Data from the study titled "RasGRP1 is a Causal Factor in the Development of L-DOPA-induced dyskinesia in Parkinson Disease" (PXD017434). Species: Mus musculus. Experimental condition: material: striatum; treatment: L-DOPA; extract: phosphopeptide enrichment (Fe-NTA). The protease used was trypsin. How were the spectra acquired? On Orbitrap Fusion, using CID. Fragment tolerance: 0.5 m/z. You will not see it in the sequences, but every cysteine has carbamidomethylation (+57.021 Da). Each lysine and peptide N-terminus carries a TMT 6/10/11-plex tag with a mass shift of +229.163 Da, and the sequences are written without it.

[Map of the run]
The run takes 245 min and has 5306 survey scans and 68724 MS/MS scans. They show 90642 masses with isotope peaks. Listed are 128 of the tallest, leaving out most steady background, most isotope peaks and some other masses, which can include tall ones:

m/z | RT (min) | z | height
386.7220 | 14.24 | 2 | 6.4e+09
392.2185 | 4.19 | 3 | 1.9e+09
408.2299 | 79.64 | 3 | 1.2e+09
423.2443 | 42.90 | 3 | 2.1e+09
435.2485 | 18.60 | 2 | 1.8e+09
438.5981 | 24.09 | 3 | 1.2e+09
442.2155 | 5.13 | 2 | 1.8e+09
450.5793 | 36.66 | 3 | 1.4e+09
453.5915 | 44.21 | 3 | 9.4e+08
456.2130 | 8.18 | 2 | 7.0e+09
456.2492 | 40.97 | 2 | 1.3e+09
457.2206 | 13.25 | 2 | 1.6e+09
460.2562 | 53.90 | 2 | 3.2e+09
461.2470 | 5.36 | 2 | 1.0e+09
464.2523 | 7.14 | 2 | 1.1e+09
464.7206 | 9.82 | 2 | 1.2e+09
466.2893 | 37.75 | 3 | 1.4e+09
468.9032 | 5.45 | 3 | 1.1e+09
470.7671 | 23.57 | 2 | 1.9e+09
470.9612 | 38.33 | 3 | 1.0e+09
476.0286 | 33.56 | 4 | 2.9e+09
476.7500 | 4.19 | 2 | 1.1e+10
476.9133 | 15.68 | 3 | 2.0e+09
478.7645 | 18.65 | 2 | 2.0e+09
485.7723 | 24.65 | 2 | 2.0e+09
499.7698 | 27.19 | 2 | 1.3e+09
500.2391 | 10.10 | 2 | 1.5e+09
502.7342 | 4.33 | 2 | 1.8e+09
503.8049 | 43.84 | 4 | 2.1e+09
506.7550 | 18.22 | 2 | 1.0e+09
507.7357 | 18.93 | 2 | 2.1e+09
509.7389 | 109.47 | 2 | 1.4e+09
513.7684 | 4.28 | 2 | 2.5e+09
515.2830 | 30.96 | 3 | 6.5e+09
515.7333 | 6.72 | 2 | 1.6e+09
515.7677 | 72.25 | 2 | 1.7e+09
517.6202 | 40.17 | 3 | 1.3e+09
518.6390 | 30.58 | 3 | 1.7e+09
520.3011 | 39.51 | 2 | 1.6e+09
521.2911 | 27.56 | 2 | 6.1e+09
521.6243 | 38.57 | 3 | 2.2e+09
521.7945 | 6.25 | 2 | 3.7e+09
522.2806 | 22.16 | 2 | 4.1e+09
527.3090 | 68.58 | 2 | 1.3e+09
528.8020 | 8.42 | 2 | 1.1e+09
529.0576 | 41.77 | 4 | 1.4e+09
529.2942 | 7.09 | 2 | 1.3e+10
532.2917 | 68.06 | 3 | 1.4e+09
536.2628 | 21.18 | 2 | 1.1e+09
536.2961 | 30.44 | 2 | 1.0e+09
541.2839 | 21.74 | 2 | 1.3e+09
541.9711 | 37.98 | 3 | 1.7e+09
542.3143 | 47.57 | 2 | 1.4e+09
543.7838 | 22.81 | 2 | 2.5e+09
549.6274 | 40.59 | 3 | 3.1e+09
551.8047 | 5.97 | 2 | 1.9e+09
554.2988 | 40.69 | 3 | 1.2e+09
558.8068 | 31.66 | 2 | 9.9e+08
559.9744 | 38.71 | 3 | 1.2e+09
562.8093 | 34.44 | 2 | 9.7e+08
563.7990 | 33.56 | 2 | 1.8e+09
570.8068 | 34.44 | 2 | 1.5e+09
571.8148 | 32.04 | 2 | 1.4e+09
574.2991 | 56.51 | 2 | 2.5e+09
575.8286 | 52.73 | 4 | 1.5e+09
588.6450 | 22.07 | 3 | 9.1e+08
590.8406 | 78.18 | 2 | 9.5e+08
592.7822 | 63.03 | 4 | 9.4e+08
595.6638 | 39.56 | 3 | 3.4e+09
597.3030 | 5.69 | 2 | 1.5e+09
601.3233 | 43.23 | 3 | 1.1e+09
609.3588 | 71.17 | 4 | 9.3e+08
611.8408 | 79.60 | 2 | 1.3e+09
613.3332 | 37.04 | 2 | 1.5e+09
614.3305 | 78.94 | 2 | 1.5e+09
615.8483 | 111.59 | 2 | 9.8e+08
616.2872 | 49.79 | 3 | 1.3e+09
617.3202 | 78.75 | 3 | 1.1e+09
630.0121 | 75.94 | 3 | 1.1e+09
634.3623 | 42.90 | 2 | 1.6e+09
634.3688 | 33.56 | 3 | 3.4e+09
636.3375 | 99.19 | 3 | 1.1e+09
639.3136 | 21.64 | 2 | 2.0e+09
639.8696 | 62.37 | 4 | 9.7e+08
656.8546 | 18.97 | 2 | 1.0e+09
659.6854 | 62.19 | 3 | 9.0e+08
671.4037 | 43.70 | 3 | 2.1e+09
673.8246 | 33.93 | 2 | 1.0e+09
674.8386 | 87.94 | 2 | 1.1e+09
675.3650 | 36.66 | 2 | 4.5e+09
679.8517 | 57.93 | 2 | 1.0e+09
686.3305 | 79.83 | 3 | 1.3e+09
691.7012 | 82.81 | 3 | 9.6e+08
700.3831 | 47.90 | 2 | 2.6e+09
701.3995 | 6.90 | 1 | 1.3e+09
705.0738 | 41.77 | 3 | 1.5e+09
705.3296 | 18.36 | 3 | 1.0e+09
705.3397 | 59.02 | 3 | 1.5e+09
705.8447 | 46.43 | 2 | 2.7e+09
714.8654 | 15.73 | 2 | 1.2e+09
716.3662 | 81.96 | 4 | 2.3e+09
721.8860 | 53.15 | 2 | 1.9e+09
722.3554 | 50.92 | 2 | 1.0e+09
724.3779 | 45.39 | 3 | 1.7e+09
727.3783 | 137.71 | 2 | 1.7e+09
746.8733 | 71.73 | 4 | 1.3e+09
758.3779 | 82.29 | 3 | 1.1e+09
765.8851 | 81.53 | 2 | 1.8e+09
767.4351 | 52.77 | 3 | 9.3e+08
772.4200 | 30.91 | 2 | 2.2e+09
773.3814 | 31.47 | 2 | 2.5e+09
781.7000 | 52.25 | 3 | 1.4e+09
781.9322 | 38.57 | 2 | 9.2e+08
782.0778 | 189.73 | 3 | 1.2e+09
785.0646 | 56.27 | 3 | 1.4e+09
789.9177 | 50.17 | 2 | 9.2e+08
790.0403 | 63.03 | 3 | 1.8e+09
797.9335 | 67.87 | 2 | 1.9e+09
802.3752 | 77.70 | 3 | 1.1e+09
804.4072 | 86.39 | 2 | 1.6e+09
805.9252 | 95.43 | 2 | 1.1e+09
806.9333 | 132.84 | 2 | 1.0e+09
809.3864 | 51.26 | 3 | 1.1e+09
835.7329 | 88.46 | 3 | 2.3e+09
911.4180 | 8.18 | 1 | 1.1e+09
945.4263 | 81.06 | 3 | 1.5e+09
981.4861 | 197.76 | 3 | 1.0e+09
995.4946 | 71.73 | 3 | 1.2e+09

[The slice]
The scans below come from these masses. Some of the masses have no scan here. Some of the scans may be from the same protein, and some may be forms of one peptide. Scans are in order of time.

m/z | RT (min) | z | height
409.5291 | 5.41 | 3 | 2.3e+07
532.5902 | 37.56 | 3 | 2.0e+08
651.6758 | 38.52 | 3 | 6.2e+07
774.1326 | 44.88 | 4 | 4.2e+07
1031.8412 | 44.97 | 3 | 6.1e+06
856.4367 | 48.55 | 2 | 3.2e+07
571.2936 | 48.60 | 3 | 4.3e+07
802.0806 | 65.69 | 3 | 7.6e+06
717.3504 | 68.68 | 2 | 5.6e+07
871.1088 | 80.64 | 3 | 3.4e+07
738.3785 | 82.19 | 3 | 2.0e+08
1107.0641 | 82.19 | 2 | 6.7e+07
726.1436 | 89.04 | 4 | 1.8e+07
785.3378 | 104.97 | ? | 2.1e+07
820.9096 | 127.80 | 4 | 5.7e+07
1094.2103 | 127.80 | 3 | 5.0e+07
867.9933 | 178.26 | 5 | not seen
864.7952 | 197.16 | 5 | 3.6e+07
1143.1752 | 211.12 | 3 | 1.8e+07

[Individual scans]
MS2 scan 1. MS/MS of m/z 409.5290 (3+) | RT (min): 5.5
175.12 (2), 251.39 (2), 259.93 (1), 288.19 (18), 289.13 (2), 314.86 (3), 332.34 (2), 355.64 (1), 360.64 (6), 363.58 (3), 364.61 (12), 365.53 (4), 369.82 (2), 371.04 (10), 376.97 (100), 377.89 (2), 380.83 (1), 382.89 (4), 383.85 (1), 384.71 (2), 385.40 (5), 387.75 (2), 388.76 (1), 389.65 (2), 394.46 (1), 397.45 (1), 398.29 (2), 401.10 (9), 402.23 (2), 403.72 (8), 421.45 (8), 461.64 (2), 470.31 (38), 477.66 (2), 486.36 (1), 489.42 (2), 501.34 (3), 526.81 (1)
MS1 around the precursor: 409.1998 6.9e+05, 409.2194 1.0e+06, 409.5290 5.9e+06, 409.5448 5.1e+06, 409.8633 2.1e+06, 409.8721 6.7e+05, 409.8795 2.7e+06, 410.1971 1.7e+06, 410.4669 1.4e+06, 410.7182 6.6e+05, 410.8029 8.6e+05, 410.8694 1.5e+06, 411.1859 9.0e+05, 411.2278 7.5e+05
What it could be: no peptide assigned

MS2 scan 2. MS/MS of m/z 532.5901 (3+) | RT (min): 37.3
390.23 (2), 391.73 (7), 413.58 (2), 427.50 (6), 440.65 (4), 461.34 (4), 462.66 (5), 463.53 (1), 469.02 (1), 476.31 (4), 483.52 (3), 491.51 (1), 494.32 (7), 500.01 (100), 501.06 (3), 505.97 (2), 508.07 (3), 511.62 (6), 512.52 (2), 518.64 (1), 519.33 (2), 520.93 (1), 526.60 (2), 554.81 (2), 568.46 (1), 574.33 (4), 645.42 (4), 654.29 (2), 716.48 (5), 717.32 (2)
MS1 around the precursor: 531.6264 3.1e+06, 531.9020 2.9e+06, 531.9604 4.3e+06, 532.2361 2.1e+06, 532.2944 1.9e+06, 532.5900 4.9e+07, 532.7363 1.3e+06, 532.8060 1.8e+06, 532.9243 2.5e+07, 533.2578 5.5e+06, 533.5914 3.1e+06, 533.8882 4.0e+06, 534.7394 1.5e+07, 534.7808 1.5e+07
What it could be:
1. SMS[Phospho]HQAAIASQR 50%
2. S[Phospho]MSHQAAIASQR 45%
These differ only in where the modification sits.
From: Vacuolar protein sorting-associated protein 26B (Vps26b, Q8C0E2)
Identified fragments for the first candidate: {"y4": 461.34, "y5": 574.33, "y6": 645.42, "y7": 716.48, "b6 2+": 476.31, "b4-H3PO4": 654.29, "b5-H3PO4 2+": 391.73, "precursor-H3PO4 3+": 500.01, "y7 isotope": 717.32}

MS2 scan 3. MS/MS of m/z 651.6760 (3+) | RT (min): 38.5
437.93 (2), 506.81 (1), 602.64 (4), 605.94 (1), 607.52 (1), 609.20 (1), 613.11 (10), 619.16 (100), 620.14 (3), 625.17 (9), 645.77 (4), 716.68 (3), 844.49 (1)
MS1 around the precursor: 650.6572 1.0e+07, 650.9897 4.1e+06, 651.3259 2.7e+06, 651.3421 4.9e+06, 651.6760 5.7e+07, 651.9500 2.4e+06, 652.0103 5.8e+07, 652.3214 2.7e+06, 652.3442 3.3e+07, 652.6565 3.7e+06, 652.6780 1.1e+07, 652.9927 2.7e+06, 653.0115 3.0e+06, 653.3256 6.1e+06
What it could be:
1. KSMS[Phospho]HQAAIASQR 45%
2. KS[Phospho]MSHQAAIASQR 40%
These differ only in where the modification sits.
From: Vacuolar protein sorting-associated protein 26B (Vps26b, Q8C0E2)
Identified fragments for the first candidate: {"y6": 645.77, "y7": 716.68, "b4-H3PO4 2+": 437.93, "precursor-H3PO4 3+": 619.16}

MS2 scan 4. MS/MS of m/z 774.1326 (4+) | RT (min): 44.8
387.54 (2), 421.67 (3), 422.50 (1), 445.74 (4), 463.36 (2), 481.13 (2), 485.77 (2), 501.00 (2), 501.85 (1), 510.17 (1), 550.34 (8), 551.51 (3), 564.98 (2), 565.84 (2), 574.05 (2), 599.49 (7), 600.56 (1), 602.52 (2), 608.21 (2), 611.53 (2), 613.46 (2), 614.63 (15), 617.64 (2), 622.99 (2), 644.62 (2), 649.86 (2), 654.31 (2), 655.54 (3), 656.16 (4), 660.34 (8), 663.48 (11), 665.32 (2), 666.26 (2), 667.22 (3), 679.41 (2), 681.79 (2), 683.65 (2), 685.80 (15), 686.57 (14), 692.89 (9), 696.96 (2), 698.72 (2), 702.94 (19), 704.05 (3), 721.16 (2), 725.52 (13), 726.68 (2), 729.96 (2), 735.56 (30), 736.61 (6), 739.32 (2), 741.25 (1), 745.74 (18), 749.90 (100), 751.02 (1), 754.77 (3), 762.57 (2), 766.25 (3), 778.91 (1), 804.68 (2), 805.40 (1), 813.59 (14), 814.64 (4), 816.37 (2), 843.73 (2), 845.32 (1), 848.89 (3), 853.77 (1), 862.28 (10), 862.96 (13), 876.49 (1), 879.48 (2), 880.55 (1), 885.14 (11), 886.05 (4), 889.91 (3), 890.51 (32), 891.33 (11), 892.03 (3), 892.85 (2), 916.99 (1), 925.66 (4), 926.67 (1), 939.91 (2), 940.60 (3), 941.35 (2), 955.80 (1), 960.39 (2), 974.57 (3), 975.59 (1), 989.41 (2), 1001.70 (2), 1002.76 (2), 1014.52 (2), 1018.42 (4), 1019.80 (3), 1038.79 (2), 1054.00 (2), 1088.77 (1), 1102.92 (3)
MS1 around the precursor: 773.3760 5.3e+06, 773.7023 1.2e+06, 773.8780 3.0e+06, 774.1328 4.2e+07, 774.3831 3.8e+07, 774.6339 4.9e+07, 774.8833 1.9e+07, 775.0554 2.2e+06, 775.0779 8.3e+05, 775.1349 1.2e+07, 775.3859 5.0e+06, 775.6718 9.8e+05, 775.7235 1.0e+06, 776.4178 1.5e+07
What it could be:
1. GKES[Phospho]QEQPVSDSHQQPNESSK 98%
From: SPARC-like protein 1 (Sparcl1, P70663)
Identified fragments: {"y2": 463.36, "y4": 679.41, "y6": 890.51, "y7": 1018.42, "y10 2+": 685.80, "y14 2+": 885.14, "b7 2+": 663.48, "b11 2+": 862.28, "b13 2+": 974.57, "b14 3+": 692.89, "b15 3+": 735.56, "b4-H3PO4 2+": 421.67, "b7-H3PO4 2+": 614.63, "b11-H3PO4 2+": 813.59, "b13-H3PO4 2+": 925.66, "b15-H3PO4 3+ or b8-H2O 2+": 702.94, "precursor-H3PO4 4+": 749.90, "y6 isotope": 891.33}

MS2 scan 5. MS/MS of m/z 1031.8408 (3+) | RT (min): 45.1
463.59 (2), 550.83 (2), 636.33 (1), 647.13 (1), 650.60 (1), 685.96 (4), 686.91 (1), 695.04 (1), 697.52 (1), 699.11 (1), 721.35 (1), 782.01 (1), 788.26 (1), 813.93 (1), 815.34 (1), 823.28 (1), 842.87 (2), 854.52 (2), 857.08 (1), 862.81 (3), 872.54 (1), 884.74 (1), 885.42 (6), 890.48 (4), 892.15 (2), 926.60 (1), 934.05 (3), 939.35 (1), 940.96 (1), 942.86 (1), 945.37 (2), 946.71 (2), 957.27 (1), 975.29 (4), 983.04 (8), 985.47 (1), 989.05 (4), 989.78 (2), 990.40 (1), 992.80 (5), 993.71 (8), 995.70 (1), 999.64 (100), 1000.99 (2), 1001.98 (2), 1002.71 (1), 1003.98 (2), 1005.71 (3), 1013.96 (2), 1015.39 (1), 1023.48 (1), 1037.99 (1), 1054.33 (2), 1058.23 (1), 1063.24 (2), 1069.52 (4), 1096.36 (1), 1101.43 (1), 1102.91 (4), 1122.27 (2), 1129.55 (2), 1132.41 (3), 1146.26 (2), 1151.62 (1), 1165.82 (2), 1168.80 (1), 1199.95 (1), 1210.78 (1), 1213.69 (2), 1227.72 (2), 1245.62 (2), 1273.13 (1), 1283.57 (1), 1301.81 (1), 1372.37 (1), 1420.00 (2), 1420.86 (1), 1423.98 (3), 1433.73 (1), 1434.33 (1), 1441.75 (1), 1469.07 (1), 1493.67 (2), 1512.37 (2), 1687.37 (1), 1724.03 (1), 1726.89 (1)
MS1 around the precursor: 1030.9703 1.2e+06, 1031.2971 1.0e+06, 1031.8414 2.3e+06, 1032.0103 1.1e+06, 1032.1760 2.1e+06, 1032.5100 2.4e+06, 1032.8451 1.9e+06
What it could be:
1. GKESQEQPVS[Phospho]DSHQQPNESSK 65%
2. GKES[Phospho]QEQPVSDSHQQPNESSK 25%
3. GKESQEQPVSDS[Phospho]HQQPNESSK 10%
These differ only in where the modification sits.
From: SPARC-like protein 1 (Sparcl1, P70663)
Identified fragments for the first candidate: {"y6": 890.48, "y10 2+": 685.96, "y15 2+": 989.05, "b11 2+": 862.81, "b15 2+": 1102.91, "precursor-H3PO4 3+": 999.64}

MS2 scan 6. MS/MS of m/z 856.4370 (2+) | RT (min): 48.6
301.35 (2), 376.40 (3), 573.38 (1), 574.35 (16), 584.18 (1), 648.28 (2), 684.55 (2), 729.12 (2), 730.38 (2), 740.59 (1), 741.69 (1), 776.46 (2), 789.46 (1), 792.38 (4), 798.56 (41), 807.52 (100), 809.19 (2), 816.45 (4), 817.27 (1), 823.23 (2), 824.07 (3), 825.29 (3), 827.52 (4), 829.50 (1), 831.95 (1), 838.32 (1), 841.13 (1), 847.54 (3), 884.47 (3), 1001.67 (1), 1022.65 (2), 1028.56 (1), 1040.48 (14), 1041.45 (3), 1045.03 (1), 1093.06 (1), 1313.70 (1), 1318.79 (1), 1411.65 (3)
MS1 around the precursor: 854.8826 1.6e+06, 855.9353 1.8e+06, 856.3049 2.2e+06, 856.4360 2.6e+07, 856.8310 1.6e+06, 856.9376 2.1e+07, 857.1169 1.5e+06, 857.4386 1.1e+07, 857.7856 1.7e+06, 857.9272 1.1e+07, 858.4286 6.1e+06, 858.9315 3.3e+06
What it could be:
1. APSQAAESS[Phospho]PTK 90%
2. APSQAAES[Phospho]SPTK 5%
These differ only in where the modification sits.
From: RalBP1-associated Eps domain-containing protein 2 (Reps2, Q80XA6)
Identified fragments for the first candidate: {"y1": 376.40, "y3": 574.35, "y11": 1411.65, "b5": 684.55, "b7": 884.47, "y5-H3PO4": 730.38, "y8-H3PO4": 1001.67, "y11-H3PO4": 1313.70, "b9-H3PO4": 1040.48, "precursor-H3PO4 2+": 807.52, "precursor-H2O 2+": 847.54, "b9-H3PO4 isotope": 1041.45}

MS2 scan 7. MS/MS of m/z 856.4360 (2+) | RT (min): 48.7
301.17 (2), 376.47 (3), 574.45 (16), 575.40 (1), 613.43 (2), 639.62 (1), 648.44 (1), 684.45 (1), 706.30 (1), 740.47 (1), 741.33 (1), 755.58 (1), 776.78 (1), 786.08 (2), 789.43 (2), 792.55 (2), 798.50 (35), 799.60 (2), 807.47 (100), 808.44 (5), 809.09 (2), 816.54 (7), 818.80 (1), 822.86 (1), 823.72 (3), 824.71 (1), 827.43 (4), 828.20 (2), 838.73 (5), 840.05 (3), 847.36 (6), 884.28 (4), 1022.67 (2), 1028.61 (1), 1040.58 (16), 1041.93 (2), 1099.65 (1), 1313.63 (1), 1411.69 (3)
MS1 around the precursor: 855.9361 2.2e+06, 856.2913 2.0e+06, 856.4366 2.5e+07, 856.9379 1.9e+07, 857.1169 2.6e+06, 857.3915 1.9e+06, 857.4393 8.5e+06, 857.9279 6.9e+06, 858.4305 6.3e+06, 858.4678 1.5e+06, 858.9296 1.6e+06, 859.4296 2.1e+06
Same precursor as scan 6 and at about the same time. Recurring here: that scan's b7, y1, y3 and y11.
What it could be:
1. APSQAAESS[Phospho]PTK 95%
From: RalBP1-associated Eps domain-containing protein 2 (Reps2, Q80XA6)
Identified fragments: {"y1": 376.47, "y3": 574.45, "y11": 1411.69, "b1": 301.17, "b7": 884.28, "y11-H3PO4": 1313.63, "b9-H3PO4": 1040.58, "precursor-H3PO4 2+": 807.47, "precursor-H2O 2+": 847.36, "y3 isotope": 575.40}

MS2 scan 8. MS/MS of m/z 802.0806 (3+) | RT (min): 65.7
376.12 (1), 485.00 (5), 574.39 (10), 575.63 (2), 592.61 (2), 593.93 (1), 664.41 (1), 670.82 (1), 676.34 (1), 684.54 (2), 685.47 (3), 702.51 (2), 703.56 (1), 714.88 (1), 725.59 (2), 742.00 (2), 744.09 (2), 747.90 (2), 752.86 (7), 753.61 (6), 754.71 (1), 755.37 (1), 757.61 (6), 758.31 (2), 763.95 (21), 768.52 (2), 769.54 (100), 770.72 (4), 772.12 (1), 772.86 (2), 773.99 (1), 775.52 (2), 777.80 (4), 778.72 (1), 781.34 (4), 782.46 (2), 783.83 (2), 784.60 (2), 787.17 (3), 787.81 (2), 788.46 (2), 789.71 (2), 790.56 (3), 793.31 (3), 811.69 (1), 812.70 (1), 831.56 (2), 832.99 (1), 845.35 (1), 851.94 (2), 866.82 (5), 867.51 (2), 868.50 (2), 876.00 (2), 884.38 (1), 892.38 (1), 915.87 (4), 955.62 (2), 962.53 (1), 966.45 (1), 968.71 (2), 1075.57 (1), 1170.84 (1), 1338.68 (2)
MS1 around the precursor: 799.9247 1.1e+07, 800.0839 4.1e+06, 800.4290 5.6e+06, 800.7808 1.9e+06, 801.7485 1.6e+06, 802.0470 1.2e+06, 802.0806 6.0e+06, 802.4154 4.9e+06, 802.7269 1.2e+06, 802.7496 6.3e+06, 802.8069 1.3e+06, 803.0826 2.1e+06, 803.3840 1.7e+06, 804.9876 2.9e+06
What it could be:
1. SQGPALTASQS[Phospho]VHEQPTK 65%
2. SQGPALTAS[Phospho]QSVHEQPTK 35%
These differ only in where the modification sits.
From: Traf2 and NCK-interacting protein kinase (Tnik, P83510)
Identified fragments for the first candidate: {"y3": 574.39, "y4": 702.51, "y5": 831.56, "y6 2+": 485.00, "b14 2+": 851.94, "y4-NH3": 685.47, "b12-H3PO4": 1338.68, "precursor-H3PO4 3+": 769.54, "y4 isotope": 703.56}

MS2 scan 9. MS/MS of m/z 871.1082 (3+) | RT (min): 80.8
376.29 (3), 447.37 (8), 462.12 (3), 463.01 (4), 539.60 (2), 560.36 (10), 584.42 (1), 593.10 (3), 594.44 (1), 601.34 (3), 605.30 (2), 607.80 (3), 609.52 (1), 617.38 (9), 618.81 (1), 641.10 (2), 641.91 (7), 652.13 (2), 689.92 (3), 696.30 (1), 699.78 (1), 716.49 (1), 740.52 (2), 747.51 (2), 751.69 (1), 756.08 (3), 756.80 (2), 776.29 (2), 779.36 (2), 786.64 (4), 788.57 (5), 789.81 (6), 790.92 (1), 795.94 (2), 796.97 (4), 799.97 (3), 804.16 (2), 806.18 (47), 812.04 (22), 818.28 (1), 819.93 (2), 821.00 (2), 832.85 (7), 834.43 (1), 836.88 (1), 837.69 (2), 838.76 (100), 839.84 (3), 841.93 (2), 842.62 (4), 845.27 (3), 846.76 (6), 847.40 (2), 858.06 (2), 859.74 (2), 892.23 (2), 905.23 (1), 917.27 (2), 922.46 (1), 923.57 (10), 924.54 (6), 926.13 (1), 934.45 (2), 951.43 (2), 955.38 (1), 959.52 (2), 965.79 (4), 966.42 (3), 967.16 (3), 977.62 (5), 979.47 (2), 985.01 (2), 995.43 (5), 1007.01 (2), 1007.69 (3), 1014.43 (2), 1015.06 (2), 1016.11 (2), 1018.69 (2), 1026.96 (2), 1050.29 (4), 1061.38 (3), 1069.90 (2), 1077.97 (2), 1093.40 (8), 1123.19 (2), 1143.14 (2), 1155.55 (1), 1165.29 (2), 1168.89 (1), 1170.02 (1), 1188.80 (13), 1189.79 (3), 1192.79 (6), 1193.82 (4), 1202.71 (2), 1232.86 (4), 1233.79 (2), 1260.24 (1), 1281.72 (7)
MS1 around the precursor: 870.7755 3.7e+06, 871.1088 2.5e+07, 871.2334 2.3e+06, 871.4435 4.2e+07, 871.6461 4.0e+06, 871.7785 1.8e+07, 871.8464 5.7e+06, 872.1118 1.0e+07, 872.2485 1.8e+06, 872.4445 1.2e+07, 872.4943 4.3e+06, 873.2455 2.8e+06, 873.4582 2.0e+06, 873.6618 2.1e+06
What it could be:
1. ANS[Phospho]KSEGS[Phospho]PVLPHEPSK 65%
2. ANSKS[Phospho]EGS[Phospho]PVLPHEPSK 25%
3. ANS[Phospho]KS[Phospho]EGSPVLPHEPSK 5%
These differ only in where the modification sits.
From: Traf2 and NCK-interacting protein kinase (Tnik, P83510)
Identified fragments for the first candidate: {"y1": 376.29, "y3": 560.36, "y6": 923.57, "y9": 1232.86, "y15-H3PO4 2+": 1050.29, "b8-H3PO4": 1281.72, "b9-H3PO4 2+": 689.92, "b11-H3PO4 2+": 795.94, "b14-H3PO4 2+": 977.62, "b16-H3PO4 2+": 1069.90, "precursor-H3PO4 3+": 838.76, "y6 isotope": 924.54, "y9 isotope": 1233.79}

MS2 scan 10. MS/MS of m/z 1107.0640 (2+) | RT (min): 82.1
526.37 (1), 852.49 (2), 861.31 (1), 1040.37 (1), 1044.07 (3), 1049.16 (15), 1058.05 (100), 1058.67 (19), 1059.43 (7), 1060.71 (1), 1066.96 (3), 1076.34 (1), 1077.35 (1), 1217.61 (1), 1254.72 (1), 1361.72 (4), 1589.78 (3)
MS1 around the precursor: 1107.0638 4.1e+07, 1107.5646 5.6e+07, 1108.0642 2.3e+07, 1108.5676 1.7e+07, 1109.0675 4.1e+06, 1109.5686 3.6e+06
What it could be:
1. RGT[Phospho]VEGSVQEVQEEK 90%
From: PHD finger protein 24 (Phf24, Q80TL4)
Identified fragments: {"y5": 861.31, "y10": 1361.72, "y12": 1589.78, "b5": 852.49, "b3-H3PO4": 526.37, "b10-H3PO4": 1254.72, "precursor-H3PO4 2+": 1058.05}

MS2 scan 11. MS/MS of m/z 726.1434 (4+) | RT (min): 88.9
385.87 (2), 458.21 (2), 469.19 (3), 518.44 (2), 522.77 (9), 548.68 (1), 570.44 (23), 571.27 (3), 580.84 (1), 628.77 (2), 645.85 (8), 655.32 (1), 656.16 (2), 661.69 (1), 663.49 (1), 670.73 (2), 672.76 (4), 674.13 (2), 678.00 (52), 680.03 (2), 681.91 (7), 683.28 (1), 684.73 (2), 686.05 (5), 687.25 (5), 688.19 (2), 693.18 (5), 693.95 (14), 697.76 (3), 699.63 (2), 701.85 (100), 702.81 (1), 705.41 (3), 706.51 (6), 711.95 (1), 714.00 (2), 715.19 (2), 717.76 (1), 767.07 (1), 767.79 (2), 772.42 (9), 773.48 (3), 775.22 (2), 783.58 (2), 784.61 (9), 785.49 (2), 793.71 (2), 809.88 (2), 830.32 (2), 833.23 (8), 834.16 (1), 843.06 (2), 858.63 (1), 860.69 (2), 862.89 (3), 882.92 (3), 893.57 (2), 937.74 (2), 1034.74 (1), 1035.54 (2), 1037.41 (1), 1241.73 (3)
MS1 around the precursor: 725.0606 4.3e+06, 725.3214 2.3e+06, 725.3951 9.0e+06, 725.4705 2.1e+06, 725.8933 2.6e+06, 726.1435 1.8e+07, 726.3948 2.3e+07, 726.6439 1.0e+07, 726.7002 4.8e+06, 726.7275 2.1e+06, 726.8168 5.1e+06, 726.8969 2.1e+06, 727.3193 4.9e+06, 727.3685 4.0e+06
What it could be: no confident match

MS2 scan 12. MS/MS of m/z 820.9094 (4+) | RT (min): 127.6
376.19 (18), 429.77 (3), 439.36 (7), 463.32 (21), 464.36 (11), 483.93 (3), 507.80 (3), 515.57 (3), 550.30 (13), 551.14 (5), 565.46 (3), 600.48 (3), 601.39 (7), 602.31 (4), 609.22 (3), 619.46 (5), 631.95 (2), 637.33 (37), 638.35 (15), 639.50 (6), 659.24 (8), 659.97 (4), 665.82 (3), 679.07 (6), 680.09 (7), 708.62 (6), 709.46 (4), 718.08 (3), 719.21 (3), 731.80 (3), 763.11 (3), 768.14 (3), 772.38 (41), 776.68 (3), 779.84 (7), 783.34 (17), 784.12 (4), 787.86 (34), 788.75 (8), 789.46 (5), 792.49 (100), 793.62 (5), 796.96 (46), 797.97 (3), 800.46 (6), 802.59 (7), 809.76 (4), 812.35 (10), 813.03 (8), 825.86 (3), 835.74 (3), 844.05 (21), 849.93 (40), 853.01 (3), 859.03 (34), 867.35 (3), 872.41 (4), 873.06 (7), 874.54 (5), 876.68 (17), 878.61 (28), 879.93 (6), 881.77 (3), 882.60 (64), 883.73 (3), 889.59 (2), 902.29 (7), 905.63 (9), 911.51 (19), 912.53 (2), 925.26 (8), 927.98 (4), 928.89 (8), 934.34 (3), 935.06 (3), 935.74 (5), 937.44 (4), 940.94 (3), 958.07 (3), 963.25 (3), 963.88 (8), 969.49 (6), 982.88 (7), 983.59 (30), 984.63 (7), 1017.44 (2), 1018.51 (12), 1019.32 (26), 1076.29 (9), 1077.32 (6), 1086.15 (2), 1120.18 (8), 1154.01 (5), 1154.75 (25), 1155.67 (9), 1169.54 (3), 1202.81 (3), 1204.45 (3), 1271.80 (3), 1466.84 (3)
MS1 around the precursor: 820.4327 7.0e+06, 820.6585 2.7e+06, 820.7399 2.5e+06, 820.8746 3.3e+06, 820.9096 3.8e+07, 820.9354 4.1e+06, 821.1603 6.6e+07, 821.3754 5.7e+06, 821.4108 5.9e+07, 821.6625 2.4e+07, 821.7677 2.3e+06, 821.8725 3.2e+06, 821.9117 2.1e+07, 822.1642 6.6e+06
What it could be:
1. LTEAPSCSVSISHVGPIADSS[Phospho]PAASSSK 65%
2. LTEAPSCSVSISHVGPIADS[Phospho]SPAASSSK 25%
These differ only in where the modification sits.
From: PHD finger protein 24 (Phf24, Q80TL4)
Identified fragments for the first candidate: {"y1": 376.19, "y2": 463.32, "y3": 550.30, "y4": 637.33, "y11 2+": 659.24, "y14 2+": 792.49, "b14 2+": 849.93, "b18 2+": 1018.51, "b19 2+": 1076.29, "y14-H2O 2+": 783.34, "b21-H3PO4 2+": 1154.01, "y3 isotope": 551.14, "y4 isotope": 638.35}

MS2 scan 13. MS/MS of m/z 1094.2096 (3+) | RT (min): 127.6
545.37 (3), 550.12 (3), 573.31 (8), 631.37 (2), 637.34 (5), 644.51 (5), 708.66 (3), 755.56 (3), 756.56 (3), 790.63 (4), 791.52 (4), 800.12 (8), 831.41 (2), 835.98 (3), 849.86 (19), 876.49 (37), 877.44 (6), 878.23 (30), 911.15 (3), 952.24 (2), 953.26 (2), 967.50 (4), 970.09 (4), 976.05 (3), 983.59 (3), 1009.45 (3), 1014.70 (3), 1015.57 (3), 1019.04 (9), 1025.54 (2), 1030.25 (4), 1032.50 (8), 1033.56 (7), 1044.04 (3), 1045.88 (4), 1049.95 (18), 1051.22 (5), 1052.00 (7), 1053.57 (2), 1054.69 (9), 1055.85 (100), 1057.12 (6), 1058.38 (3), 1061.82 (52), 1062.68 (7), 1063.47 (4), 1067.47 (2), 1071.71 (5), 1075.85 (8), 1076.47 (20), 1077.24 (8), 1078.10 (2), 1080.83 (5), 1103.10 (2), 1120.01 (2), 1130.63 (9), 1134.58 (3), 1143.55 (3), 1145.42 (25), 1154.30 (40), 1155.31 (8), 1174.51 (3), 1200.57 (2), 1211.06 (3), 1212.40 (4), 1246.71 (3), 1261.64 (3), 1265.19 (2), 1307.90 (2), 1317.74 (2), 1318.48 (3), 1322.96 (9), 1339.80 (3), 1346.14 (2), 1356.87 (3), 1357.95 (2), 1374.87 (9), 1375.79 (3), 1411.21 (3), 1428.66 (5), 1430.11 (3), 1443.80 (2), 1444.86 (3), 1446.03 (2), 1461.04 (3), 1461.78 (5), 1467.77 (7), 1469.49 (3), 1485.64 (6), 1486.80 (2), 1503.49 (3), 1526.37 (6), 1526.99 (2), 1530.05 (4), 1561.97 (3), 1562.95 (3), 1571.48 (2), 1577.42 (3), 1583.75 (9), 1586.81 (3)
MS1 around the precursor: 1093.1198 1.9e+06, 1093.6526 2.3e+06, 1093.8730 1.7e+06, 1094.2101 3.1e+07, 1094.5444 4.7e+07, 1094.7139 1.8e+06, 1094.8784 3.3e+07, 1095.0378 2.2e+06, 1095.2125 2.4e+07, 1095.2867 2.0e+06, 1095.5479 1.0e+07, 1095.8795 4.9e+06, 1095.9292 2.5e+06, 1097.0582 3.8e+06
What it could be:
1. LTEAPSCSVSISHVGPIADSS[Phospho]PAASSSK 95%
From: PHD finger protein 24 (Phf24, Q80TL4)
Identified fragments: {"y4": 637.34, "y7": 876.49, "y9": 1130.63, "y14": 1583.75, "b3": 573.31, "b4": 644.51, "b9": 1174.51, "b11": 1374.87, "b12": 1461.78, "b14 2+": 849.86, "b15 2+": 878.23, "b19 2+": 1076.47, "b24 2+": 1322.96, "y9-H3PO4": 1032.50, "b21-H3PO4 2+": 1154.30, "a3": 545.37, "precursor-H3PO4 3+": 1061.82, "y7 isotope": 877.44, "b11 isotope": 1375.79}

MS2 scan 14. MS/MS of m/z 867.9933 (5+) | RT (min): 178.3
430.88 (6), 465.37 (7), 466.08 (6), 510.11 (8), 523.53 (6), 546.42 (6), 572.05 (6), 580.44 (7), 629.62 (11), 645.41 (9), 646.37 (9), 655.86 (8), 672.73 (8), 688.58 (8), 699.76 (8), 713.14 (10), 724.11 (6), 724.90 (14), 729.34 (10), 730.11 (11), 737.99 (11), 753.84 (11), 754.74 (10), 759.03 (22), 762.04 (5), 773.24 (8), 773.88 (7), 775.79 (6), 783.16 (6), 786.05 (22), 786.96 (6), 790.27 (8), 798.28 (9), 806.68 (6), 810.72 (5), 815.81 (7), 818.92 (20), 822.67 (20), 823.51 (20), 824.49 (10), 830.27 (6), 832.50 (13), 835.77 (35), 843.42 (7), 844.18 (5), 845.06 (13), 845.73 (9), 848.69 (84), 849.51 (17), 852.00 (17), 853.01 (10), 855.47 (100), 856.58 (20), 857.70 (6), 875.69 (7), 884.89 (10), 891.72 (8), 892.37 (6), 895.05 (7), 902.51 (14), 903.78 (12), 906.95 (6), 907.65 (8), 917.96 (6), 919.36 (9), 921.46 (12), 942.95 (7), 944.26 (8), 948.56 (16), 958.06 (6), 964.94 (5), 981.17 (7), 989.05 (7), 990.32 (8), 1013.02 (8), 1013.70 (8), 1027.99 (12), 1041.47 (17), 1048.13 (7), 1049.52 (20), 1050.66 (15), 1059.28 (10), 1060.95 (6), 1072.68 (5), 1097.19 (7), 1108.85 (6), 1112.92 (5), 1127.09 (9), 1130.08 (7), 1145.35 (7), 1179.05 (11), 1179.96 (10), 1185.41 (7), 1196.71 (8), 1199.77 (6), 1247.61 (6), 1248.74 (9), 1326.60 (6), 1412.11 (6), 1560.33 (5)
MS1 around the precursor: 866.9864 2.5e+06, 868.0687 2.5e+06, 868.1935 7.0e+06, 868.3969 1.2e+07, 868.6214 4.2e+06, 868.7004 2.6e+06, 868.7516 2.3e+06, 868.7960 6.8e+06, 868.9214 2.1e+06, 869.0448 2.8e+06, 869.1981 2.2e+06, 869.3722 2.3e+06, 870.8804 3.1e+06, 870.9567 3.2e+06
What it could be:
1. SAKDS[Phospho]DDEEEVVHVDRDHFM[Oxidation]DEFFEQVEEIR 80%
2. S[Phospho]AKDSDDEEEVVHVDRDHFM[Oxidation]DEFFEQVEEIR 15%
These differ only in where the modification sits.
From: Syntaxin-1B (Stx1b, P61264)
Identified fragments for the first candidate: {"y4": 546.42, "y5": 645.41, "y7": 902.51, "y8": 1049.52, "y9": 1196.71, "y18 2+": 1179.05, "y19 2+": 1247.61, "b7 2+": 629.62, "b5-H3PO4 2+": 465.37, "b7-H3PO4 2+": 580.44, "b10-H3PO4 2+": 773.88, "b18-H3PO4 3+": 835.77, "b17 3+ or b10 2+": 822.67, "a4 or y19 3+": 832.50, "precursor-H3PO4 5+": 848.69, "y8 isotope": 1050.66}

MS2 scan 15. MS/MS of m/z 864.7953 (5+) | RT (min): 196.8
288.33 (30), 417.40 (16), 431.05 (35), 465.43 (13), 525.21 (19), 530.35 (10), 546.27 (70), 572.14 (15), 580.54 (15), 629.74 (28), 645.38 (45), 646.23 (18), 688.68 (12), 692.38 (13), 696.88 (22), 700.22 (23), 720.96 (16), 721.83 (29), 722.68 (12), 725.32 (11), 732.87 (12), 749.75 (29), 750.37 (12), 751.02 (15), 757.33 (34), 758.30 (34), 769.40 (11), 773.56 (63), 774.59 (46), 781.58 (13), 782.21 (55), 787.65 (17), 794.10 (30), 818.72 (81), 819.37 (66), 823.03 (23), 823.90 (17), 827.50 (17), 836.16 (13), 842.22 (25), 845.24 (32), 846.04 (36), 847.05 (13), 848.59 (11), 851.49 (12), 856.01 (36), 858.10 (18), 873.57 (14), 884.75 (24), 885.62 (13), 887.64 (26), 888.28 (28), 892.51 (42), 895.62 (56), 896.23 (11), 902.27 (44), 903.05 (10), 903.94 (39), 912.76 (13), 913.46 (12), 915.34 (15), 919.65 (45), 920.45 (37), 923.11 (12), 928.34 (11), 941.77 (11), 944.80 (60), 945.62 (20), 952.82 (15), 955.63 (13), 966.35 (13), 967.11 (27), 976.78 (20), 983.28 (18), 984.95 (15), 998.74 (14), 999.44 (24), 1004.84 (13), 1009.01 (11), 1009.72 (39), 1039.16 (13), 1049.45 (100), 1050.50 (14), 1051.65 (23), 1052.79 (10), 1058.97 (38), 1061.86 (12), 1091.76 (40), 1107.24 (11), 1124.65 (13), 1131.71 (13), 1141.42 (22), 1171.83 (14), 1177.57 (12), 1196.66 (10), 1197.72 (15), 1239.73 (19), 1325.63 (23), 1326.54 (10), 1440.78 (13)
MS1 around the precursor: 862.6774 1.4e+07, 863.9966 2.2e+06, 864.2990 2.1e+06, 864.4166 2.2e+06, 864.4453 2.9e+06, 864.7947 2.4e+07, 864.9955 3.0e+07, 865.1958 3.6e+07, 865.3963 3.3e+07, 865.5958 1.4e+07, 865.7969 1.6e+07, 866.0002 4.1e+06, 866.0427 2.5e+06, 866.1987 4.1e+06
What it could be:
1. SAKDS[Phospho]DDEEEVVHVDRDHFMDEFFEQVEEIR 75%
2. S[Phospho]AKDSDDEEEVVHVDRDHFMDEFFEQVEEIR 25%
These differ only in where the modification sits.
From: Syntaxin-1B (Stx1b, P61264)
Identified fragments for the first candidate: {"y2": 288.33, "y3": 417.40, "y4": 546.27, "y5": 645.38, "y6": 773.56, "y7": 902.27, "y8": 1049.45, "y9": 1196.66, "y10": 1325.63, "y11 2+": 720.96, "y19 2+": 1239.73, "b4 2+": 431.05, "b10 2+": 823.03, "b5-H3PO4 2+": 465.43, "b7-H3PO4 2+": 580.54, "y11 or b20 2+": 1440.78, "precursor-H3PO4 5+": 845.24, "y5 isotope": 646.23, "y8 isotope": 1050.50, "y10 isotope": 1326.54}

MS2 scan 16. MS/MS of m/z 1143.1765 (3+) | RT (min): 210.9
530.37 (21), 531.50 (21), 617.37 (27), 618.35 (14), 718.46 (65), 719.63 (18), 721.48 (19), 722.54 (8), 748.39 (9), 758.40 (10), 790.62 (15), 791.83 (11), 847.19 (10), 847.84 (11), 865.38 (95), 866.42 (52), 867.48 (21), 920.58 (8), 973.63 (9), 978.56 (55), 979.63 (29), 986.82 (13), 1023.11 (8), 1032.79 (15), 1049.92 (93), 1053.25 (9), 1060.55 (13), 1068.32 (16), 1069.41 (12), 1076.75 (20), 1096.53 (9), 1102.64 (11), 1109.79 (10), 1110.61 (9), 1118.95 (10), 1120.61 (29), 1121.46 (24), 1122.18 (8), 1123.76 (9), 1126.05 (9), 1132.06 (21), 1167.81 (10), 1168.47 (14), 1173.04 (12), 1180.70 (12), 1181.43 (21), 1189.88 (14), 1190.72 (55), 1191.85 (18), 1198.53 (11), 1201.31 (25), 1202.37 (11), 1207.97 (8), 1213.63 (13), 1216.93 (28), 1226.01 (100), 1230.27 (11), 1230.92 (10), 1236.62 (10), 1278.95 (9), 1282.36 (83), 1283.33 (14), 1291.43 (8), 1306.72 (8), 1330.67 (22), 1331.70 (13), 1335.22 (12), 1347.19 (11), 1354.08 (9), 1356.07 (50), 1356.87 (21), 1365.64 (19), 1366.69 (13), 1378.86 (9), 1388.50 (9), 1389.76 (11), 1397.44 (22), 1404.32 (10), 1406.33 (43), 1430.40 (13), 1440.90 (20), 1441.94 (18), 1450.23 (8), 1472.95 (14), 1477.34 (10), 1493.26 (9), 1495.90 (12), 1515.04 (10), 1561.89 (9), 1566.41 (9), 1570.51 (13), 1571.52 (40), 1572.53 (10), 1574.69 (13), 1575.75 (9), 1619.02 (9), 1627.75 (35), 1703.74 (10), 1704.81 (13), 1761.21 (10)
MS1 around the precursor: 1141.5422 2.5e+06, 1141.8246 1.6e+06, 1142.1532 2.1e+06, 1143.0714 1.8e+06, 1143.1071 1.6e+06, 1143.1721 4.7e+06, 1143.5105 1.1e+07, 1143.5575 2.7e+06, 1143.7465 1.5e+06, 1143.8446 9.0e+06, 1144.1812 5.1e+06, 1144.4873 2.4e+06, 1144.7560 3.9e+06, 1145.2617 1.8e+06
What it could be:
1. VYQTS[Phospho]PTDEDEEDDESSAAALFTSELLR 80%
2. VYQTSPT[Phospho]DEDEEDDESSAAALFTSELLR 10%
These differ only in where the modification sits.
From: Traf2 and NCK-interacting protein kinase (Tnik, P83510)
Identified fragments for the first candidate: {"y4": 530.37, "y5": 617.37, "y6": 718.46, "y7": 865.38, "y8": 978.56, "y10": 1120.61, "y13": 1365.64, "y14 2+": 748.39, "y19 2+": 1049.92, "y24 2+": 1354.08, "b4": 721.48, "b9": 1330.67, "b11": 1574.69, "b12": 1703.74, "b17 2+": 1118.95, "b19 2+": 1189.88, "b21 2+": 1282.36, "b23 2+": 1406.33, "y10-H2O": 1102.64, "b22-H3PO4 2+": 1306.72, "y5 isotope": 618.35, "y6 isotope": 719.63, "b4 isotope": 722.54, "y7 isotope": 866.42, "y8 isotope": 979.63, "y10 isotope": 1121.46, "b9 isotope": 1331.70, "y13 isotope": 1366.69, "b11 isotope": 1575.75, "b12 isotope": 1704.81}

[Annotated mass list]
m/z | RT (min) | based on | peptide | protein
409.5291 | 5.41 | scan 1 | unknown | -
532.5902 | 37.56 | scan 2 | SMS[Phospho]HQAAIASQR (site uncertain) | Vps26b
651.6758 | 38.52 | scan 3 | KSMS[Phospho]HQAAIASQR (site uncertain) | Vps26b
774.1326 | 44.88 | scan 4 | GKES[Phospho]QEQPVSDSHQQPNESSK | Sparcl1
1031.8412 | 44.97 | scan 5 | GKESQEQPVS[Phospho]DSHQQPNESSK (site uncertain) | Sparcl1
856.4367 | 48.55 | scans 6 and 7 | APSQAAESS[Phospho]PTK | Reps2
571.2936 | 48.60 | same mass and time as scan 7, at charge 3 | APSQAAESS[Phospho]PTK | Reps2
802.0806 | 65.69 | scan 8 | SQGPALTASQS[Phospho]VHEQPTK (site uncertain) | Tnik
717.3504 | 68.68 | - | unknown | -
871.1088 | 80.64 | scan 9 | ANS[Phospho]KSEGS[Phospho]PVLPHEPSK (site uncertain) | Tnik
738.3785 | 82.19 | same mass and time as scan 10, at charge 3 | RGT[Phospho]VEGSVQEVQEEK | Phf24
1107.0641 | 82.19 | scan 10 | RGT[Phospho]VEGSVQEVQEEK | Phf24
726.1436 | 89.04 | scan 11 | unknown | -
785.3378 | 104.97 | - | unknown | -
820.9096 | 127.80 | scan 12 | LTEAPSCSVSISHVGPIADSS[Phospho]PAASSSK (site uncertain) | Phf24
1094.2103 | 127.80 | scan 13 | LTEAPSCSVSISHVGPIADSS[Phospho]PAASSSK | Phf24
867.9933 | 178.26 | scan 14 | SAKDS[Phospho]DDEEEVVHVDRDHFM[Oxidation]DEFFEQVEEIR (site uncertain) | Stx1b
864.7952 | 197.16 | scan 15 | SAKDS[Phospho]DDEEEVVHVDRDHFMDEFFEQVEEIR (site uncertain) | Stx1b
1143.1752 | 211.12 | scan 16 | VYQTS[Phospho]PTDEDEEDDESSAAALFTSELLR (site uncertain) | Tnik

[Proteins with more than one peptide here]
- Scans 2 and 3: 2 peptides of Vacuolar protein sorting-associated protein 26B (Vps26b, Q8C0E2). These scans cover residues 301-313 of its 336 residues.
- Scans 8, 9 and 16: 3 peptides of Traf2 and NCK-interacting protein kinase (Tnik, P83510). These scans cover residues 571-588, 733-749 and 944-971 of its 1323 residues.
- Scans 10, 12 and 13: 2 peptides of PHD finger protein 24 (Phf24, Q80TL4). These scans cover residues 45-59 and 328-355 of its 400 residues.